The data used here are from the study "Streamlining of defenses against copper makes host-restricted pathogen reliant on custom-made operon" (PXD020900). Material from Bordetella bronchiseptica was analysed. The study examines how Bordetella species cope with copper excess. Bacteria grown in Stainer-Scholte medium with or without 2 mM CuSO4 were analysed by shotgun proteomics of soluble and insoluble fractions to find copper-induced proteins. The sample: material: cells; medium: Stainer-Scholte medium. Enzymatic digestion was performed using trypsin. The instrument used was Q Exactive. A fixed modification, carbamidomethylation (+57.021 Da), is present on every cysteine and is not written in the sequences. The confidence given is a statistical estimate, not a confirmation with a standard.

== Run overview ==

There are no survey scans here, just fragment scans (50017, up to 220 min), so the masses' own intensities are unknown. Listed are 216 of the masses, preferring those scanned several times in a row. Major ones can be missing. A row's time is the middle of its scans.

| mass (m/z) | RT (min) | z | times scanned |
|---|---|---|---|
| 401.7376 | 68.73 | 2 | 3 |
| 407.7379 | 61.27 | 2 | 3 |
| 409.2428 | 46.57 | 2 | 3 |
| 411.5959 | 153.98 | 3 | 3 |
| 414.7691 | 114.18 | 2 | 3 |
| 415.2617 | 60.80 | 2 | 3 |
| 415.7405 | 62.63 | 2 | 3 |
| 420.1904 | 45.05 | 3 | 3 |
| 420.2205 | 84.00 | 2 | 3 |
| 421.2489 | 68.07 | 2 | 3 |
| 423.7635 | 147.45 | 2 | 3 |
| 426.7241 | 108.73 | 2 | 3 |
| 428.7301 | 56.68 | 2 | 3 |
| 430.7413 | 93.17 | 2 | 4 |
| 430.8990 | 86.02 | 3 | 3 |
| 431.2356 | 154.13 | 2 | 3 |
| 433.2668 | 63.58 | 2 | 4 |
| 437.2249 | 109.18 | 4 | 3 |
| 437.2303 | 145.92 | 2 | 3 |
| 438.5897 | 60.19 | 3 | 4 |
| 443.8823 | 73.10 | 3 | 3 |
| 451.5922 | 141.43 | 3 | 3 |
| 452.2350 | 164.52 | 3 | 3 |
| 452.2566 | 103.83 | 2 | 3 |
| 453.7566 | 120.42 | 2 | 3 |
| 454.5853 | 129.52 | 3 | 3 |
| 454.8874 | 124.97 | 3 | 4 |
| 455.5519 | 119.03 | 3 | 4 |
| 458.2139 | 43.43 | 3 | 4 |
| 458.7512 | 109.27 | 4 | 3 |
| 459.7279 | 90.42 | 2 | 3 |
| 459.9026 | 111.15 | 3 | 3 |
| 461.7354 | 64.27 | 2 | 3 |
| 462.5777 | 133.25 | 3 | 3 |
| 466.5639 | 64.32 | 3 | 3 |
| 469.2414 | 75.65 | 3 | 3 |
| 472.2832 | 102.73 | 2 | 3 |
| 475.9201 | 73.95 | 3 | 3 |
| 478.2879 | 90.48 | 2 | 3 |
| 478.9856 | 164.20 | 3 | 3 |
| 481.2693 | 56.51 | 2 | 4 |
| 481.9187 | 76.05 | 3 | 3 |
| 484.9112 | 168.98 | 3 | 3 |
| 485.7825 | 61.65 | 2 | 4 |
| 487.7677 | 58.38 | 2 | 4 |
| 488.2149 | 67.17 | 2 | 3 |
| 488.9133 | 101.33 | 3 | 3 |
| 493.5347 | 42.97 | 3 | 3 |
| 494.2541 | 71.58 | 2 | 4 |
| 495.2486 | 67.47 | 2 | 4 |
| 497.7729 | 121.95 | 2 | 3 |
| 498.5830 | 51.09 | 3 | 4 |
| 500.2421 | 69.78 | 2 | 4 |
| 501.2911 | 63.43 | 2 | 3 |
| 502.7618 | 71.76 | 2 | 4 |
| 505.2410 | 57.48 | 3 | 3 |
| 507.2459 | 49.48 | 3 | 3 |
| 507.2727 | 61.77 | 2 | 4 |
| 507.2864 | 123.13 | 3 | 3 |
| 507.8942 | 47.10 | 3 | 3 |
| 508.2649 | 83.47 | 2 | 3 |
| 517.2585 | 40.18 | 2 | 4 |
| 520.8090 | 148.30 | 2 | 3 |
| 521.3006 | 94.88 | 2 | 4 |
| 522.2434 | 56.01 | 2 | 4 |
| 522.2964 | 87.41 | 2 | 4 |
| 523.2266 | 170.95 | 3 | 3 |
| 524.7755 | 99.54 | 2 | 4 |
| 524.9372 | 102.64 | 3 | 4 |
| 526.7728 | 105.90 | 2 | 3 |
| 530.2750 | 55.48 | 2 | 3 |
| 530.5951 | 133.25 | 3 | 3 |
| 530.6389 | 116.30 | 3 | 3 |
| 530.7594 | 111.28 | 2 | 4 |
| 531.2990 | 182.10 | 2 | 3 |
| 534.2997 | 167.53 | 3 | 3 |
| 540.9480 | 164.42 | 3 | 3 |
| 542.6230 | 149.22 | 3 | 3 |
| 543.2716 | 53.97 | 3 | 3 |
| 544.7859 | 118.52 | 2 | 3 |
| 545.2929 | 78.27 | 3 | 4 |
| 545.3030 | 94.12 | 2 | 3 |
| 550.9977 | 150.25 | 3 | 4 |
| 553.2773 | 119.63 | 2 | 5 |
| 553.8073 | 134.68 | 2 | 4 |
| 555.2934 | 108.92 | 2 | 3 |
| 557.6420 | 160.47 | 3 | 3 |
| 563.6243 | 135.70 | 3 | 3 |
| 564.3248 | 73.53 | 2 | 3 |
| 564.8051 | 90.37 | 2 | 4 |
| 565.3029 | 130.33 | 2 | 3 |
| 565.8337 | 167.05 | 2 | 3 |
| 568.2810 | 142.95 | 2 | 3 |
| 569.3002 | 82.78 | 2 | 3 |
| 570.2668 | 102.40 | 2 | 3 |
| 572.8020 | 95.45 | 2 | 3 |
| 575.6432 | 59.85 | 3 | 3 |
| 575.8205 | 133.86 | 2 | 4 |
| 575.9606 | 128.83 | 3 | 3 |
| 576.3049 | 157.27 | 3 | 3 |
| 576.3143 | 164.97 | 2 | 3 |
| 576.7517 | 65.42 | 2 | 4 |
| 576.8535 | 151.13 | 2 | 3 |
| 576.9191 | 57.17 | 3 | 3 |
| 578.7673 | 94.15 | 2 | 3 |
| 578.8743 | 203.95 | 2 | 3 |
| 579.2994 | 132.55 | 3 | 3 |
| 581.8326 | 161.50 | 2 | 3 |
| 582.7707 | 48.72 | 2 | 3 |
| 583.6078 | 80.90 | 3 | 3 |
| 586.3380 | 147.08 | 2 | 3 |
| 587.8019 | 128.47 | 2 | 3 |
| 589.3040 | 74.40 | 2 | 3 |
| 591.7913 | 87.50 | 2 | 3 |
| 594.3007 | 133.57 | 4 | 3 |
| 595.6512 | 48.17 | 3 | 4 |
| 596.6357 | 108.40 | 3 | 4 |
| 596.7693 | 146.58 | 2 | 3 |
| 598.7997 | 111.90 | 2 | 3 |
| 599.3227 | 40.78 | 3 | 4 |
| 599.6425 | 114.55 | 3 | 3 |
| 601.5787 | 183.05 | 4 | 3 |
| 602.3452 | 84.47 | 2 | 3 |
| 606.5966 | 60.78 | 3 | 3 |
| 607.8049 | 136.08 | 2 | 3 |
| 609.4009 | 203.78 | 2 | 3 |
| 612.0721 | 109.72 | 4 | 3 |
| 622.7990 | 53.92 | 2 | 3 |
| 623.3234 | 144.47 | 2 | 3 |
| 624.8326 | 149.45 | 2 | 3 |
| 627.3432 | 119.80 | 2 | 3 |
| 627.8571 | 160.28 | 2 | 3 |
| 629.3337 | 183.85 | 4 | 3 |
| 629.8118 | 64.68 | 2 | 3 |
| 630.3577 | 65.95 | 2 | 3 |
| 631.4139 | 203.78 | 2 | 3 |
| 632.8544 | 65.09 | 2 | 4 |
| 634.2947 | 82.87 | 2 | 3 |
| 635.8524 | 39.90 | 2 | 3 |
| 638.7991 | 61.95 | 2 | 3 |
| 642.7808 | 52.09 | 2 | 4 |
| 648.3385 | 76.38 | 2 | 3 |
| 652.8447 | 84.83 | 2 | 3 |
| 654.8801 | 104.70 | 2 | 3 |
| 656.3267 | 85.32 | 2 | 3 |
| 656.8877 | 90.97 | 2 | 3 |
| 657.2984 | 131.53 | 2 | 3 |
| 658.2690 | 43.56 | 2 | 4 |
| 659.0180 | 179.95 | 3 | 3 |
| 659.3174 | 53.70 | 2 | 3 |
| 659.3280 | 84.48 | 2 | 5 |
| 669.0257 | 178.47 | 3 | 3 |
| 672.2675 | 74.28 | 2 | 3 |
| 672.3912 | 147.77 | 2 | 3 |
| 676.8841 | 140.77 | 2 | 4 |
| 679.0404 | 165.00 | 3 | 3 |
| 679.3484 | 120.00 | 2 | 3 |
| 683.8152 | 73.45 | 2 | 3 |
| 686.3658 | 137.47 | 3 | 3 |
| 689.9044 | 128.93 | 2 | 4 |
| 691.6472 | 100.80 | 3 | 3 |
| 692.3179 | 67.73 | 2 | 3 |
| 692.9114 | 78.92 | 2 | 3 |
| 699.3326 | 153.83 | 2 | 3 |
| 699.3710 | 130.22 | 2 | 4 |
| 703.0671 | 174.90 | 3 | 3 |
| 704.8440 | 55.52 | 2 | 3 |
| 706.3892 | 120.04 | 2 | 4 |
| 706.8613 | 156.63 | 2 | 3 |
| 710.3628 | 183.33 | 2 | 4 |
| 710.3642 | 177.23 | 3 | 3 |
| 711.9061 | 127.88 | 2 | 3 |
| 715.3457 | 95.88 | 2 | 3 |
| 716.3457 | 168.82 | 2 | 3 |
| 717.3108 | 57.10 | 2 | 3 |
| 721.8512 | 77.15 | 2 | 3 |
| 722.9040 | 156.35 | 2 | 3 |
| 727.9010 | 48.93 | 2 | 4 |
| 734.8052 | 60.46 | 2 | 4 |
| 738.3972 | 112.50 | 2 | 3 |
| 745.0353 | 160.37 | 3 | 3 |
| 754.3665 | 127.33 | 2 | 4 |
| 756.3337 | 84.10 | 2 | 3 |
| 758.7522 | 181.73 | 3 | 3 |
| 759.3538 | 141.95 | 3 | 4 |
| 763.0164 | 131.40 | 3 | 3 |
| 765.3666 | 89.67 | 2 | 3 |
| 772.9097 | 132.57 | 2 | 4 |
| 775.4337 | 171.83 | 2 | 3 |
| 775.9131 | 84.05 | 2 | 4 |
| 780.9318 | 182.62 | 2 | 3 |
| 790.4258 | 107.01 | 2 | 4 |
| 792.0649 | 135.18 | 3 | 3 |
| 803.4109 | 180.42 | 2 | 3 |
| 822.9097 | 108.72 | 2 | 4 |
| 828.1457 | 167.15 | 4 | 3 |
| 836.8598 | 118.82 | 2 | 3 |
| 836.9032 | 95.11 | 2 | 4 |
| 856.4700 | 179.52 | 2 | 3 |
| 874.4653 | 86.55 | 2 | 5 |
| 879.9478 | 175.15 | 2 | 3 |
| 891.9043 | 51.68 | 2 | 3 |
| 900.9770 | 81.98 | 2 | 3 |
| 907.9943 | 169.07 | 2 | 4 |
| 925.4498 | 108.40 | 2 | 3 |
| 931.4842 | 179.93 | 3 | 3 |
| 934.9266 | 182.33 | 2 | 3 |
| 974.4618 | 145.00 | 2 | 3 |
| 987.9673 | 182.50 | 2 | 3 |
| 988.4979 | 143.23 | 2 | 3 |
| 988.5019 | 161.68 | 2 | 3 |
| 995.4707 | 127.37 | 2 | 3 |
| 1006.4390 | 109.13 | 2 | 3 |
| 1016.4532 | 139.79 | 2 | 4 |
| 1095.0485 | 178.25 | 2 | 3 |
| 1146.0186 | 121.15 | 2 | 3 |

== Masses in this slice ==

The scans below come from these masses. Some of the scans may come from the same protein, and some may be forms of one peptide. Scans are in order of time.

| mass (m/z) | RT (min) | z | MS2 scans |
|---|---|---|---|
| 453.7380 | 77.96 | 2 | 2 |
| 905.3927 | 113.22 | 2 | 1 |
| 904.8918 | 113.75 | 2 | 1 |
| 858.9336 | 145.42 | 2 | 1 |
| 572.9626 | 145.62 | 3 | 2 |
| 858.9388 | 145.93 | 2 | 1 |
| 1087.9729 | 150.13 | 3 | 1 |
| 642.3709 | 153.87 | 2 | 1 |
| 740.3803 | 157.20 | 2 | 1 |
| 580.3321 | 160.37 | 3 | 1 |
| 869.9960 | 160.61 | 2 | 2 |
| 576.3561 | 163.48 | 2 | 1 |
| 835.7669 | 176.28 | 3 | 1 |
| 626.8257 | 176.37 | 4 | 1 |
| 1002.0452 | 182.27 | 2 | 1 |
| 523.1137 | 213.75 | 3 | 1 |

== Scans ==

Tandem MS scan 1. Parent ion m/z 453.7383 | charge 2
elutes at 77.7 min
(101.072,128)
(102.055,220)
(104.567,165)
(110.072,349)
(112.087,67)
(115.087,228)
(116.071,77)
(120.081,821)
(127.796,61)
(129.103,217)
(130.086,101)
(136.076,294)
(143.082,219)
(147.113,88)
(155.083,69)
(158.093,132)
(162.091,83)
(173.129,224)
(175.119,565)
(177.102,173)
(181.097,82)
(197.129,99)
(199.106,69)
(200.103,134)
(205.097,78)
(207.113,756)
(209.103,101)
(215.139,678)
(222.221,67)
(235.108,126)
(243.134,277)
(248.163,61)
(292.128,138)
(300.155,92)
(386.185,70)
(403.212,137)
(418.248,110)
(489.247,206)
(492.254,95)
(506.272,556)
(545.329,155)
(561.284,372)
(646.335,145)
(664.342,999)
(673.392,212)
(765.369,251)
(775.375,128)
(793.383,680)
Call: IEGTPSFR (0.99)
Protein: HAD hydrolase, family IB (L490_3883, A0ABR4RDF0)
Peak annotations: y1 at 175.119, y4 at 506.272, y6 at 664.342, y7 at 793.383, b2 at 243.134, b3 at 300.155, y1-17 at 158.093, y4-17 at 489.247, y6-18 at 646.335, y7-18 at 775.375, a2 at 215.139, internal TP-18 at 181.097, internal TP at 199.106, internal SF-28 at 207.113, internal SF at 235.108, E immonium at 102.055, R-17 immonium at 112.087, F immonium at 120.081
Probably co-isolated: AAGFSAPMR, 2+, precursor 454.23. Ions: b2 at 143.082, b3 at 200.103, y3 at 403.212, y5 at 561.284, y7 at 765.369

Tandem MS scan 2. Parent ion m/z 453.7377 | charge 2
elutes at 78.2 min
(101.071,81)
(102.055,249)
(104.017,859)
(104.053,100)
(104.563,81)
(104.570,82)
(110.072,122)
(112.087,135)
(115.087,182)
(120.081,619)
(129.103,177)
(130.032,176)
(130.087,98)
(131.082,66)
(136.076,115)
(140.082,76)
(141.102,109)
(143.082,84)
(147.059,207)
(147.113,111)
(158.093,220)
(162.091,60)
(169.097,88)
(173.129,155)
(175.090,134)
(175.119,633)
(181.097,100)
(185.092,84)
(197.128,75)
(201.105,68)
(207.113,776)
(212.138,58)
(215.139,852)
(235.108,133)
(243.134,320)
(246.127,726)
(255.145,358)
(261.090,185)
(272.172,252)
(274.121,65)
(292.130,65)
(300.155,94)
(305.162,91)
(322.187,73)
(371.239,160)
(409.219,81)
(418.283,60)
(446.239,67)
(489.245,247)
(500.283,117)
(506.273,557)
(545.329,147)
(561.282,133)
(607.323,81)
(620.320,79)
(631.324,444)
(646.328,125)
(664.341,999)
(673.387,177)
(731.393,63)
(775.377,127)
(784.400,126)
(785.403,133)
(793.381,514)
Same precursor as scan 1. Recurring here: that scan's b2, b3, y1, y4, y6 and y7.
Call: IEGTPSFR (0.99)
Protein: HAD hydrolase, family IB (L490_3883, A0ABR4RDF0)
Peak annotations: y1 at 175.119, y2 at 322.187, y3 at 409.219, y4 at 506.273, y5 at 607.323, y6 at 664.341, y7 at 793.381, b2 at 243.134, b3 at 300.155, y1-17 at 158.093, y2-17 at 305.162, y4-17 at 489.245, y6-18 at 646.328, y7-18 at 775.377, a2 at 215.139, internal PS at 185.092, internal SF-28 at 207.113, internal SF at 235.108, E immonium at 102.055, R-17 immonium at 112.087, F immonium at 120.081

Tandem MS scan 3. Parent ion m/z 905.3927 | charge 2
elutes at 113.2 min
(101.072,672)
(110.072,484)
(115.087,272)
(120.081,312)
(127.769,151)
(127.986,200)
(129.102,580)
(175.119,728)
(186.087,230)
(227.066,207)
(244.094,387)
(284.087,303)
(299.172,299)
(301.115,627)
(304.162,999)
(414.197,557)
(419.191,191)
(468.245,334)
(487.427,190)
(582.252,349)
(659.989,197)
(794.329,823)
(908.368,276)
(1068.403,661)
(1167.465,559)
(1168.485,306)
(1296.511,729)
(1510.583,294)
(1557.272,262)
Call: LGQDVEVCNPDYDER picked at isotope +1 (0.99)
Protein: Phosphate acetyl/butyryl transferase (L490_1146, A0ABR4R7L2)
Peak annotations: y1 at 175.119, y2 at 304.162, y3 at 419.191, y4 at 582.252, y6 at 794.329, y7 at 908.368, y8 at 1068.403, y9 at 1167.465, y10 at 1296.511, y12 at 1510.583, b3 at 299.172, b4 at 414.197, internal GQ at 186.087, internal QD at 244.094, internal GQD at 301.115, Q immonium at 101.072

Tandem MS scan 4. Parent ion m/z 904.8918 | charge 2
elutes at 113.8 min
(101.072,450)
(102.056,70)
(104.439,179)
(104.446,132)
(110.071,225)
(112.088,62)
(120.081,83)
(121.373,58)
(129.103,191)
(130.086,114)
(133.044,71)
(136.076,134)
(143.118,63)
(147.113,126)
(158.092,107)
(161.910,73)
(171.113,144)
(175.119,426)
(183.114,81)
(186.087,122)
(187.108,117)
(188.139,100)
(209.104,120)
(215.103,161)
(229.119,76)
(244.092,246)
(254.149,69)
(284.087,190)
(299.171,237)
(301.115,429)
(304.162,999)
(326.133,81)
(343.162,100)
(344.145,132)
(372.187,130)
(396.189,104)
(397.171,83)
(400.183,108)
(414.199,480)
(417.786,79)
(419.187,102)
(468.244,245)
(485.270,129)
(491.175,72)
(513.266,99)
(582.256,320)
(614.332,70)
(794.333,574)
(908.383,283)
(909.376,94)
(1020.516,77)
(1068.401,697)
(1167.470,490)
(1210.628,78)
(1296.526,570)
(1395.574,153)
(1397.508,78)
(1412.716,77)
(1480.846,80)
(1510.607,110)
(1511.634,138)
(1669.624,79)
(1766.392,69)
Call: LGQDVEVCNPDYDER (0.99)
Protein: Phosphate acetyl/butyryl transferase (L490_1146, A0ABR4R7L2)
Peak annotations: y1 at 175.119, y2 at 304.162, y3 at 419.187, y4 at 582.256, y6 at 794.333, y7 at 908.383, y8 at 1068.401, y9 at 1167.470, y10 at 1296.526, y11 at 1395.574, y12 at 1510.607, b2 at 171.113, b3 at 299.171, b4 at 414.199, b5 at 513.266, y1-17 at 158.092, b4-18 at 396.189, b4-17 at 397.171, a2 at 143.118, a5 at 485.270, internal GQ at 186.087, internal DV-28 at 187.108, internal DV at 215.103, internal VE at 229.119, internal QD at 244.092, internal GQD at 301.115, internal DVE-18 at 326.133, internal QDV at 343.162, internal DVE at 344.145, internal GQDV at 400.183, internal PDYD at 491.175, Q immonium at 101.072, E immonium at 102.056, R-17 immonium at 112.088, C(cam) immonium at 133.044, Y immonium at 136.076

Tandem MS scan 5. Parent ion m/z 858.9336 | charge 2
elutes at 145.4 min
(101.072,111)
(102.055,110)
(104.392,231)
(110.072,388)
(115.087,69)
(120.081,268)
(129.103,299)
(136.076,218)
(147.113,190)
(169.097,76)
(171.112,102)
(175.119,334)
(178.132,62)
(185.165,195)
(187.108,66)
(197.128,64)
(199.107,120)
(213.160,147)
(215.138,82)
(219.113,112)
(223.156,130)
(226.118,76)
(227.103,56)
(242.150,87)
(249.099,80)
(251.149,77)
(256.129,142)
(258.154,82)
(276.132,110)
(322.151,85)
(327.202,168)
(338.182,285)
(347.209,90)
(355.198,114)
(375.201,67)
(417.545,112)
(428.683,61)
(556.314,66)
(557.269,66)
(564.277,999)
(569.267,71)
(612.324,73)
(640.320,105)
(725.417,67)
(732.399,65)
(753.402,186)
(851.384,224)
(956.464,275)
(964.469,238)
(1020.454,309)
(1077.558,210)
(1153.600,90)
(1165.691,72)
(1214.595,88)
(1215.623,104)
Call: AFGVQHLIATDPEYR (0.90)
Protein: HAD hydrolase, family IB (L490_3883, A0ABR4RDF0)
Peak annotations: y1 at 175.119, y2 at 338.182, y4 at 564.277, y7 at 851.384, y8 at 964.469, y9 at 1077.558, b2 at 219.113, b3 at 276.132, b4 at 375.201, b6 at 640.320, b7 at 753.402, b11 at 1153.600, a4 at 347.209, a6 at 612.324, internal PE-28 at 199.107, internal HL-28 at 223.156, internal PE at 227.103, internal HL at 251.149, Q immonium at 101.072, E immonium at 102.055, H immonium at 110.072, F immonium at 120.081, Y immonium at 136.076

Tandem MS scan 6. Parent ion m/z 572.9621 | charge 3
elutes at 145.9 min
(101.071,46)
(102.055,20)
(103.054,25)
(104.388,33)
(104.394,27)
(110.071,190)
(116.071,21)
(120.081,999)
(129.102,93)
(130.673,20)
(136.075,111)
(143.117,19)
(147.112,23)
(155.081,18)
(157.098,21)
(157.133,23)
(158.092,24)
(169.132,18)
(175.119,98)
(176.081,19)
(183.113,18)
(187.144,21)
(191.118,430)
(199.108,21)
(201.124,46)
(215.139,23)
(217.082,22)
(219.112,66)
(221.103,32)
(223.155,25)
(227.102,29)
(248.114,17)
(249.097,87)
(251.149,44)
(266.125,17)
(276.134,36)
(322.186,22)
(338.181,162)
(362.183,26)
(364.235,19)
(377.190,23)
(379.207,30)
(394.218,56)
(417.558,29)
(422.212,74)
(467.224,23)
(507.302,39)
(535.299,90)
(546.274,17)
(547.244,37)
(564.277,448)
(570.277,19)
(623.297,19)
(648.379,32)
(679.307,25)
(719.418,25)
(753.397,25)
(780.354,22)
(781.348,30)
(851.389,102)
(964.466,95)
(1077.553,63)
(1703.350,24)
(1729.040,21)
Same neutral mass as scan 5, in a different charge state and at about the same time. The peaks in common include that scan's b3, b7, y1, y2, y4, y7, y8 and y9.
Call: AFGVQHLIATDPEYR (0.99)
Protein: HAD hydrolase, family IB (L490_3883, A0ABR4RDF0)
Peak annotations: y1 at 175.119, y2 at 338.181, y3 at 467.224, y4 at 564.277, y5 at 679.307, y6 at 780.354, y7 at 851.389, y8 at 964.466, y9 at 1077.553, b2 at 219.112, b3 at 276.134, b7 at 753.397, y1-17 at 158.092, b6-17 at 623.297, a2 at 191.118, internal GV-28 at 129.102, internal GV at 157.098, internal PE-28 at 199.108, internal TD at 217.082, internal HL-28 at 223.155, internal PE at 227.102, internal HL at 251.149, internal QH at 266.125, internal HLI at 364.235, internal QHL at 379.207, internal GVQH at 422.212, Q immonium at 101.071, E immonium at 102.055, H immonium at 110.071, F immonium at 120.081, Y immonium at 136.075

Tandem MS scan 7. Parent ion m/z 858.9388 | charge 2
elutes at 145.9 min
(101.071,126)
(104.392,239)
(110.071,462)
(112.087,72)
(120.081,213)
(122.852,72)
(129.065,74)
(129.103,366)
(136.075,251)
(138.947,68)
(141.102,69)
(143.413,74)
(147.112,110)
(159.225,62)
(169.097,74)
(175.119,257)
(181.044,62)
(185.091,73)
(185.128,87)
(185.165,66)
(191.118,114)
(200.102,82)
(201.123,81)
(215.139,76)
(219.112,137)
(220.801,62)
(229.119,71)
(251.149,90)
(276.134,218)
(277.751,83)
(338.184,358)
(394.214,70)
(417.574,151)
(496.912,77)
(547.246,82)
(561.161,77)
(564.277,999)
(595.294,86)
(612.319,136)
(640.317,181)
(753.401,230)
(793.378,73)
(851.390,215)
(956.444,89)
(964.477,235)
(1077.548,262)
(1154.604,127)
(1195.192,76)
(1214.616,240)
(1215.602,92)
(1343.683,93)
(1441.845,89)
The same neutral mass as scan 6, in a different charge state and at about the same time. Recurring here: scan 6's b3, b7, y1, y2, y4, y7, y8 and y9.
Call: AFGVQHLIATDPEYR (0.99)
Protein: HAD hydrolase, family IB (L490_3883, A0ABR4RDF0)
Peak annotations: y1 at 175.119, y2 at 338.184, y4 at 564.277, y7 at 851.390, y8 at 964.477, y9 at 1077.548, y10 at 1214.616, b2 at 219.112, b3 at 276.134, b6 at 640.317, b7 at 753.401, y4-17 at 547.246, a2 at 191.118, internal IA at 185.128, internal HL at 251.149, Q immonium at 101.071, H immonium at 110.071, R-17 immonium at 112.087, F immonium at 120.081, Y immonium at 136.075

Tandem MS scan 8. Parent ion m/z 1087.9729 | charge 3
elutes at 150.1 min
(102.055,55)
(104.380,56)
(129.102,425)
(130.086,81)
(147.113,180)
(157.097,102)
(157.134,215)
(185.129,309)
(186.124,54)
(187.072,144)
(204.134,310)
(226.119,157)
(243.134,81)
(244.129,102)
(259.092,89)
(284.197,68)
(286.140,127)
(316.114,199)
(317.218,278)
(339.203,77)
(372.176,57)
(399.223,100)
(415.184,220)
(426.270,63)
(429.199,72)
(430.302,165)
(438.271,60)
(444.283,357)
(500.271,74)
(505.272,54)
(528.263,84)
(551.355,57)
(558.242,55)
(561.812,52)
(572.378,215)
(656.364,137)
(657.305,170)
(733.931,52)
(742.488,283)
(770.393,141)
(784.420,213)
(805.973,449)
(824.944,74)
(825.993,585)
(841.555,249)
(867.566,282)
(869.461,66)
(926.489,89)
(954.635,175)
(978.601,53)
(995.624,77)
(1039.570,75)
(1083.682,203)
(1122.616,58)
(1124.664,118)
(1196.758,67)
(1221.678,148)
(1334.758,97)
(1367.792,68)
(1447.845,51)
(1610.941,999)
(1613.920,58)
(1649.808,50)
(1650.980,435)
Call: no peptide assigned

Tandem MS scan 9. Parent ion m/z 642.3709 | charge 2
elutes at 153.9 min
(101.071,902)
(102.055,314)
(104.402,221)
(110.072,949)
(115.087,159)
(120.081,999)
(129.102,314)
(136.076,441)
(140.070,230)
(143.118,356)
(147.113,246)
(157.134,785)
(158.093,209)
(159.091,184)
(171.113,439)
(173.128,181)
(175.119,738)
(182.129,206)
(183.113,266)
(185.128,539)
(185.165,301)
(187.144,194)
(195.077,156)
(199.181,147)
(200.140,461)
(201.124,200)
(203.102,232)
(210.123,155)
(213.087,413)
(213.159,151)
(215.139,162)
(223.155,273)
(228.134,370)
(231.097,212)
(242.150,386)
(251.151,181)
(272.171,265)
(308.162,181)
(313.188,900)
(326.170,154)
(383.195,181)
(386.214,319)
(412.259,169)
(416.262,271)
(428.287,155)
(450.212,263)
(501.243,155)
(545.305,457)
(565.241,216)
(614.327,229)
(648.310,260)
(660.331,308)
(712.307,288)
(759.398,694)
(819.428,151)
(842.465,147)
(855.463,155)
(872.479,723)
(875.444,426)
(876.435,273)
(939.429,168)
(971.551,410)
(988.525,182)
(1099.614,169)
Call: AIQVIVDEGLAR (0.99)
Protein: Phosphate acetyl/butyryl transferase (L490_1146, A0ABR4R7L2)
Peak annotations: y1 at 175.119, y4 at 416.262, y5 at 545.305, y6 at 660.331, y7 at 759.398, y8 at 872.479, y9 at 971.551, y10 at 1099.614, b2 at 185.128, b3 at 313.188, b4 at 412.259, y1-17 at 158.093, y8-17 at 855.463, a2 at 157.134, internal GLA at 242.150, Q immonium at 101.071, E immonium at 102.055

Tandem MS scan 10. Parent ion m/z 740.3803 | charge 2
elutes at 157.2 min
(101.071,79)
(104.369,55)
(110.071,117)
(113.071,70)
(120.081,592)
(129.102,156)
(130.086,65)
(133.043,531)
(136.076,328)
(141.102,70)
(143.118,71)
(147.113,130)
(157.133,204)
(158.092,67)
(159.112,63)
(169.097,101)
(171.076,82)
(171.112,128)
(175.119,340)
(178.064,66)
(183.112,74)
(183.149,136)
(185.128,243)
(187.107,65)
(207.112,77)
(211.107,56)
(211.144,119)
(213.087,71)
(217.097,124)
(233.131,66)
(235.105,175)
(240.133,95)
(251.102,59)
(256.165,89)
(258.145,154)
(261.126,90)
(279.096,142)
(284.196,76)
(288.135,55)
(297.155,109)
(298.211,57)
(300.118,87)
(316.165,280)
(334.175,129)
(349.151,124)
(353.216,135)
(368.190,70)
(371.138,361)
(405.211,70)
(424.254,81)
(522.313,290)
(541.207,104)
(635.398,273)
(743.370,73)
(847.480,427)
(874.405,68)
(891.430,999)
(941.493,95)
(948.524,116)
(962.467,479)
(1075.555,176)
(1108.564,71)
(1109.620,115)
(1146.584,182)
Call: FSVALAPAQAYGER (0.90)
Protein: Peptidyl-prolyl cis-trans isomerase (fkpB, A0A0H3LP92)
Peak annotations: y1 at 175.119, y8 at 891.430, y9 at 962.467, y10 at 1075.555, y11 at 1146.584, b2 at 235.105, b3 at 334.175, b4 at 405.211, y1-17 at 158.092, y8-17 at 874.405, b2-18 at 217.097, b3-18 at 316.165, a2 at 207.112, internal APA at 240.133, internal ALA at 256.165, internal SVA at 258.145, internal VAL at 284.196, internal PAQ at 297.155, internal ALAP at 353.216, internal APAQ at 368.190, Q immonium at 101.071, F immonium at 120.081, Y immonium at 136.076

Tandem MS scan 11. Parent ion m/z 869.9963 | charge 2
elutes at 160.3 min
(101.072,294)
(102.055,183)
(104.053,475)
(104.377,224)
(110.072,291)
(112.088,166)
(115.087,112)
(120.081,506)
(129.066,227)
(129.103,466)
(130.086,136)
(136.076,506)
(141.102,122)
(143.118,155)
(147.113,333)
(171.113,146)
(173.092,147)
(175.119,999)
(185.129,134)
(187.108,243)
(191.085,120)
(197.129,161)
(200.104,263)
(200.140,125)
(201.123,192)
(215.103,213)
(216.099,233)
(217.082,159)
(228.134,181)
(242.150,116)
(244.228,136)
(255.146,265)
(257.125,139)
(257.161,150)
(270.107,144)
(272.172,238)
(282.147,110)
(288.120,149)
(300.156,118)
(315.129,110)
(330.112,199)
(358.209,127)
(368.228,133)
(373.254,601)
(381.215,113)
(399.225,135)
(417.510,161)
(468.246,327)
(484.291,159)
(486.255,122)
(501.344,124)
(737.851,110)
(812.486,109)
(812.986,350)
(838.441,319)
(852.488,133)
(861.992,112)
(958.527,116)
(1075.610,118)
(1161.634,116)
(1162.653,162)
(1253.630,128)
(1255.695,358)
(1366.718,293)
Call: DVIRPSLTAQAVDVVR (0.90)
Protein: HAD hydrolase, family IB (L490_3883, A0ABR4RDF0)
Peak annotations: y1 at 175.119, y3 at 373.254, y9 at 958.527, y12 at 1255.695, y15^2+ at 812.486, b2 at 215.103, b4 at 484.291, b13 at 1366.718, y2-17 at 257.161, a2 at 187.108, internal PSLT at 399.225, Q immonium at 101.072, R-17 immonium at 112.088

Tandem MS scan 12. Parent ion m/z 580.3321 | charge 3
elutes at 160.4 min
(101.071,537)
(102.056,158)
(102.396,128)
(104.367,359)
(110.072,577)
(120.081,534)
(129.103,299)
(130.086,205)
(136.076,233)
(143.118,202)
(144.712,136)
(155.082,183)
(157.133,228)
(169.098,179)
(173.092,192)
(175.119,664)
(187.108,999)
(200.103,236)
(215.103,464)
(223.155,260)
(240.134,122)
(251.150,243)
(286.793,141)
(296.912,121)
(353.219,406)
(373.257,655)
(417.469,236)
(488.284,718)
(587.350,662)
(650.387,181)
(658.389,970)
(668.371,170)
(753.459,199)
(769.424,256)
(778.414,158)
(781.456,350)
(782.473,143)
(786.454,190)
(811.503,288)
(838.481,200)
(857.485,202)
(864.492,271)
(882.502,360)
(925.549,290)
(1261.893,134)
The same neutral mass as scan 11, in a different charge state and at about the same time. Recurring here: that scan's b2, y1 and y3.
Call: DVIRPSLTAQAVDVVR (0.99)
Protein: HAD hydrolase, family IB (L490_3883, A0ABR4RDF0)
Peak annotations: y1 at 175.119, y3 at 373.257, y4 at 488.284, y5 at 587.350, y6 at 658.389, y7 at 786.454, y8 at 857.485, b2 at 215.103, b6 at 668.371, b7 at 781.456, b8 at 882.502, y7-17 at 769.424, b8-18 at 864.492, a2 at 187.108, a7 at 753.459, internal TA-18 at 155.082, internal TA at 173.092, internal AQ at 200.103, Q immonium at 101.071

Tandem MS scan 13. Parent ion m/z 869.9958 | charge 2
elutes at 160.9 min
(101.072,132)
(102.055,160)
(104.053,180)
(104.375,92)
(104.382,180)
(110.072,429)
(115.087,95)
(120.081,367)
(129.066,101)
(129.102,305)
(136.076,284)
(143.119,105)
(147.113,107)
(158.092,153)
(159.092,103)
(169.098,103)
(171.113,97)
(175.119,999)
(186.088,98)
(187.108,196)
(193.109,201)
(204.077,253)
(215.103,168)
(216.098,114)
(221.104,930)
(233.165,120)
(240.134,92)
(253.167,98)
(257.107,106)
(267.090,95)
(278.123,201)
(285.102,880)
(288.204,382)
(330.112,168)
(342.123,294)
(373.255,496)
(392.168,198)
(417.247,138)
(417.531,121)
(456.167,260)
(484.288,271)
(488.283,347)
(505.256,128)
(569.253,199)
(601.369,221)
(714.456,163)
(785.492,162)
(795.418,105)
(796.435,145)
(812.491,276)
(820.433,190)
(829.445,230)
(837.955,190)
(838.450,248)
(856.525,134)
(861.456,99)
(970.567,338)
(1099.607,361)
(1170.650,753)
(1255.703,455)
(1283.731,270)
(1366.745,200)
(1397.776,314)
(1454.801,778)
Same precursor as scan 11. Shared peaks include scan 11's b2, b4, b13, y1, y3 and y12.
Call: DVIRPSLTAQAVDVVR (0.90)
Protein: HAD hydrolase, family IB (L490_3883, A0ABR4RDF0)
Peak annotations: y1 at 175.119, y3 at 373.255, y4 at 488.283, y12 at 1255.703, b2 at 215.103, b4 at 484.288, b13 at 1366.745, y1-17 at 158.092, a2 at 187.108, Q immonium at 101.072
Probably co-isolated: M[+15.9949]HGNLAENAALLAELR, 2+, precursor 869.95. Ions: b2 at 285.102, y2 at 288.204, b3 at 342.123, y3 at 417.247, b4 at 456.167, b5 at 569.253, y5 at 601.369, y6 at 714.456, y7 at 785.492, y8 at 856.525, y9 at 970.567, y10 at 1099.607, y11 at 1170.650, y12 at 1283.731, y13 at 1397.776, y14 at 1454.801

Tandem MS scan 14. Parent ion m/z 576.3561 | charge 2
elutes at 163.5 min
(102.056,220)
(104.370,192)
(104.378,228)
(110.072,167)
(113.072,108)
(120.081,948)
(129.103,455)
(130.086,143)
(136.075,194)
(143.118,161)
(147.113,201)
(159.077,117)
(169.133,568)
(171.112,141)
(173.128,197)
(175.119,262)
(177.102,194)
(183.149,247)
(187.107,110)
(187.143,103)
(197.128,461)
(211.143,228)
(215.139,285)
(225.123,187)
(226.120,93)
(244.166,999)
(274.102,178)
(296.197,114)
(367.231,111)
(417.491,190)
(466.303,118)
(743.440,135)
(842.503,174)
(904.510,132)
Call: IPVVAVTLDPK (0.99)
Protein: Glutamate decarboxylase (L490_2461, A0ABR4RGY9)
Peak annotations: y1 at 147.113, y2 at 244.166, y7 at 743.440, y8 at 842.503, b2 at 211.143, y1-18 at 129.103, y1-17 at 130.086, a2 at 183.149, internal PVV at 296.197, internal PVVA at 367.231, internal PVVAV at 466.303

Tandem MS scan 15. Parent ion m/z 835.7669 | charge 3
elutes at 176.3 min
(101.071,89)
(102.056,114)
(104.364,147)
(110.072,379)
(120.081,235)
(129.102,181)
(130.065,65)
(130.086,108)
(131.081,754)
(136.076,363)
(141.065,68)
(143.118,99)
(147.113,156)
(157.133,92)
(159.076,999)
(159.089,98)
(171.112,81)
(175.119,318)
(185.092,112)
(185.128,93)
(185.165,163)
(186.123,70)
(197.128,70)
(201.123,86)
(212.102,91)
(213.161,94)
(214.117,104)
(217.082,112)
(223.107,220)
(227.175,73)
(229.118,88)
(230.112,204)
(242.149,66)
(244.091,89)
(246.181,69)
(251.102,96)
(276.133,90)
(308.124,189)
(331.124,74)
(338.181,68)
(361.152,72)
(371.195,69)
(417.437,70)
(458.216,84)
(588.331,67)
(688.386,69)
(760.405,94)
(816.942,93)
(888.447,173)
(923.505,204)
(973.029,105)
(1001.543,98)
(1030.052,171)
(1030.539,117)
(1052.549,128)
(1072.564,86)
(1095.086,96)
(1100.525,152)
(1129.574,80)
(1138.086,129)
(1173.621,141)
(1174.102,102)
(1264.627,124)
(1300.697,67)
Call: SAASENVNVLVRPDSYLTLHYR picked at isotope +1 (0.98)
Protein: Peptidyl-prolyl cis-trans isomerase (fkpB, A0A0H3LP92)
Peak annotations: y1 at 175.119, y2 at 338.181, y4 at 588.331, y8 at 1052.549, y10 at 1264.627, y12^2+ at 760.405, y13^2+ at 816.942, y15^2+ at 923.505, y16^2+ at 973.029, y17^2+ at 1030.052, y19^2+ at 1138.086, y20^2+ at 1173.621, b2 at 159.076, b3 at 230.112, y3-17 at 458.216, y19-17^2+ at 1129.574, b2-18 at 141.065, b3-18 at 212.102, a2 at 131.081, internal VL-28 at 185.165, internal NV-28 at 186.123, internal VL at 213.161, internal NV at 214.117, internal SE at 217.082, internal SY-28 at 223.107, internal EN at 244.091, internal SY at 251.102, internal SEN at 331.124, E immonium at 102.056, H immonium at 110.072, Y immonium at 136.076

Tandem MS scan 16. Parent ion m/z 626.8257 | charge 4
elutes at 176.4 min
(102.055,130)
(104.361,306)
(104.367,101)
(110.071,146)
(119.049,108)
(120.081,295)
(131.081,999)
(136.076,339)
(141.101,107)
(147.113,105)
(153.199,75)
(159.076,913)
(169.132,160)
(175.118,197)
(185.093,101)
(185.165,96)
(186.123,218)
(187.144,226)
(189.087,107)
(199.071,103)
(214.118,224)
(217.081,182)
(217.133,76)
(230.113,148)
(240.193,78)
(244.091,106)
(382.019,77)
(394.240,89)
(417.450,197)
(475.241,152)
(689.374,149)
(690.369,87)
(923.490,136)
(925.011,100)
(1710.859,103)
Call: SAASENVNVLVRPDSYLTLHYR (0.90)
Protein: Peptidyl-prolyl cis-trans isomerase (fkpB, A0A0H3LP92)
Peak annotations: y1 at 175.118, y3 at 475.241, y5 at 689.374, b2 at 159.076, b3 at 230.113, a2 at 131.081, internal NV-28 at 186.123, internal SE-28 at 189.087, internal SE-18 at 199.071, internal NV at 214.118, internal SE at 217.081, internal EN at 244.091, E immonium at 102.055, H immonium at 110.071, Y immonium at 136.076

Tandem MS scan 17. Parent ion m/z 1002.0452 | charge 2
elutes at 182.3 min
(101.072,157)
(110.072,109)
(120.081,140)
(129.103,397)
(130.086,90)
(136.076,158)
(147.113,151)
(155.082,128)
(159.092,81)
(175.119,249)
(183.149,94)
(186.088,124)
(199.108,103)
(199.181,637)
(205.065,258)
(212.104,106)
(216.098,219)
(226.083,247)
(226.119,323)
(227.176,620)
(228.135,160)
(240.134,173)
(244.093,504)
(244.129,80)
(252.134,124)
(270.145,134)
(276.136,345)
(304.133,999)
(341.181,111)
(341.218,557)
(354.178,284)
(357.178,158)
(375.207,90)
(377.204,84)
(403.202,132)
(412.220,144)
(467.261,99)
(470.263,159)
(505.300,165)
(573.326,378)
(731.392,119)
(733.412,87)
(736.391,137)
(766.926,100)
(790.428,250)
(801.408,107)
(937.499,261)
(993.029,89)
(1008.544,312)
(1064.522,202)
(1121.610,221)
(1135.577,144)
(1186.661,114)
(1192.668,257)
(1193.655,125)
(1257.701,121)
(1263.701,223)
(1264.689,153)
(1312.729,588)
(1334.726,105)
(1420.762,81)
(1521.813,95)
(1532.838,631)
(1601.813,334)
Call: no reliable match
Seems to contain ions of: M[+15.9949]GVVPQQLAGGDVYPSLEK, 2+, precursor 1002.50. Ions: y1 at 147.113, b2 at 205.065, b3 at 304.133, b4 at 403.202, y5 at 573.326, y6 at 736.391, y10 at 1064.522, y15 at 1601.813

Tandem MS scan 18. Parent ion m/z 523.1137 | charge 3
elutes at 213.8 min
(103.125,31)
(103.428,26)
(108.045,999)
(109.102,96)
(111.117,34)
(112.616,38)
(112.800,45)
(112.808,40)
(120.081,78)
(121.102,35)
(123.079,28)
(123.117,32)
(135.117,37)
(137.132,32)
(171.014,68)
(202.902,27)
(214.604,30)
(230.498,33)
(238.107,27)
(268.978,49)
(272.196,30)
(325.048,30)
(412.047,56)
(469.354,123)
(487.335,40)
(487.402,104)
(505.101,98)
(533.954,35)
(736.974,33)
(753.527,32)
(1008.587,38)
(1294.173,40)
Call: none found

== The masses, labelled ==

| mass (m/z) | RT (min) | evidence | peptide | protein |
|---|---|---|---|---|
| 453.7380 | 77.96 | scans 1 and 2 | IEGTPSFR | HAD hydrolase, family IB (A0ABR4RDF0) |
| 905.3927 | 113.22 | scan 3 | LGQDVEVCNPDYDER picked at isotope +1 | Phosphate acetyl/butyryl transferase (A0ABR4R7L2) |
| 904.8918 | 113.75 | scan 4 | LGQDVEVCNPDYDER | Phosphate acetyl/butyryl transferase (A0ABR4R7L2) |
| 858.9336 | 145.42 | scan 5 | AFGVQHLIATDPEYR | HAD hydrolase, family IB (A0ABR4RDF0) |
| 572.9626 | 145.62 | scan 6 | AFGVQHLIATDPEYR | HAD hydrolase, family IB (A0ABR4RDF0) |
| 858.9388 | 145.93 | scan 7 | AFGVQHLIATDPEYR | HAD hydrolase, family IB (A0ABR4RDF0) |
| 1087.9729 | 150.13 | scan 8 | not assigned | - |
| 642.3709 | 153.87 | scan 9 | AIQVIVDEGLAR | Phosphate acetyl/butyryl transferase (A0ABR4R7L2) |
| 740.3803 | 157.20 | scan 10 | FSVALAPAQAYGER | fkpB |
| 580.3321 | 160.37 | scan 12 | DVIRPSLTAQAVDVVR | HAD hydrolase, family IB (A0ABR4RDF0) |
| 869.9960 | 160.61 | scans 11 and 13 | DVIRPSLTAQAVDVVR | HAD hydrolase, family IB (A0ABR4RDF0) |
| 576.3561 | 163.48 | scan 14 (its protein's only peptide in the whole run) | IPVVAVTLDPK | Glutamate decarboxylase (A0ABR4RGY9) (rests on one peptide) |
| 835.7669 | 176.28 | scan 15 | SAASENVNVLVRPDSYLTLHYR picked at isotope +1 | fkpB |
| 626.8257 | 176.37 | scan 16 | SAASENVNVLVRPDSYLTLHYR | fkpB |
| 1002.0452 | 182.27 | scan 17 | not assigned | - |
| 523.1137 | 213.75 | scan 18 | not assigned | - |

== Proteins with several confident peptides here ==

- Scans 1, 2, 5, 6, 7, 11, 12 and 13: 3 peptides of HAD hydrolase, family IB (L490_3883, A0ABR4RDF0). These scans cover residues 87-102, 128-142 and 150-157 of its 232 residues.
- Scans 3, 4 and 9: 2 peptides of Phosphate acetyl/butyryl transferase (L490_1146, A0ABR4R7L2). These scans cover residues 495-506 and 529-543 of its 795 residues.
- Scans 10, 15 and 16: 2 peptides of Peptidyl-prolyl cis-trans isomerase (fkpB, A0A0H3LP92). These scans cover residues 2-23 and 71-84 of its 158 residues.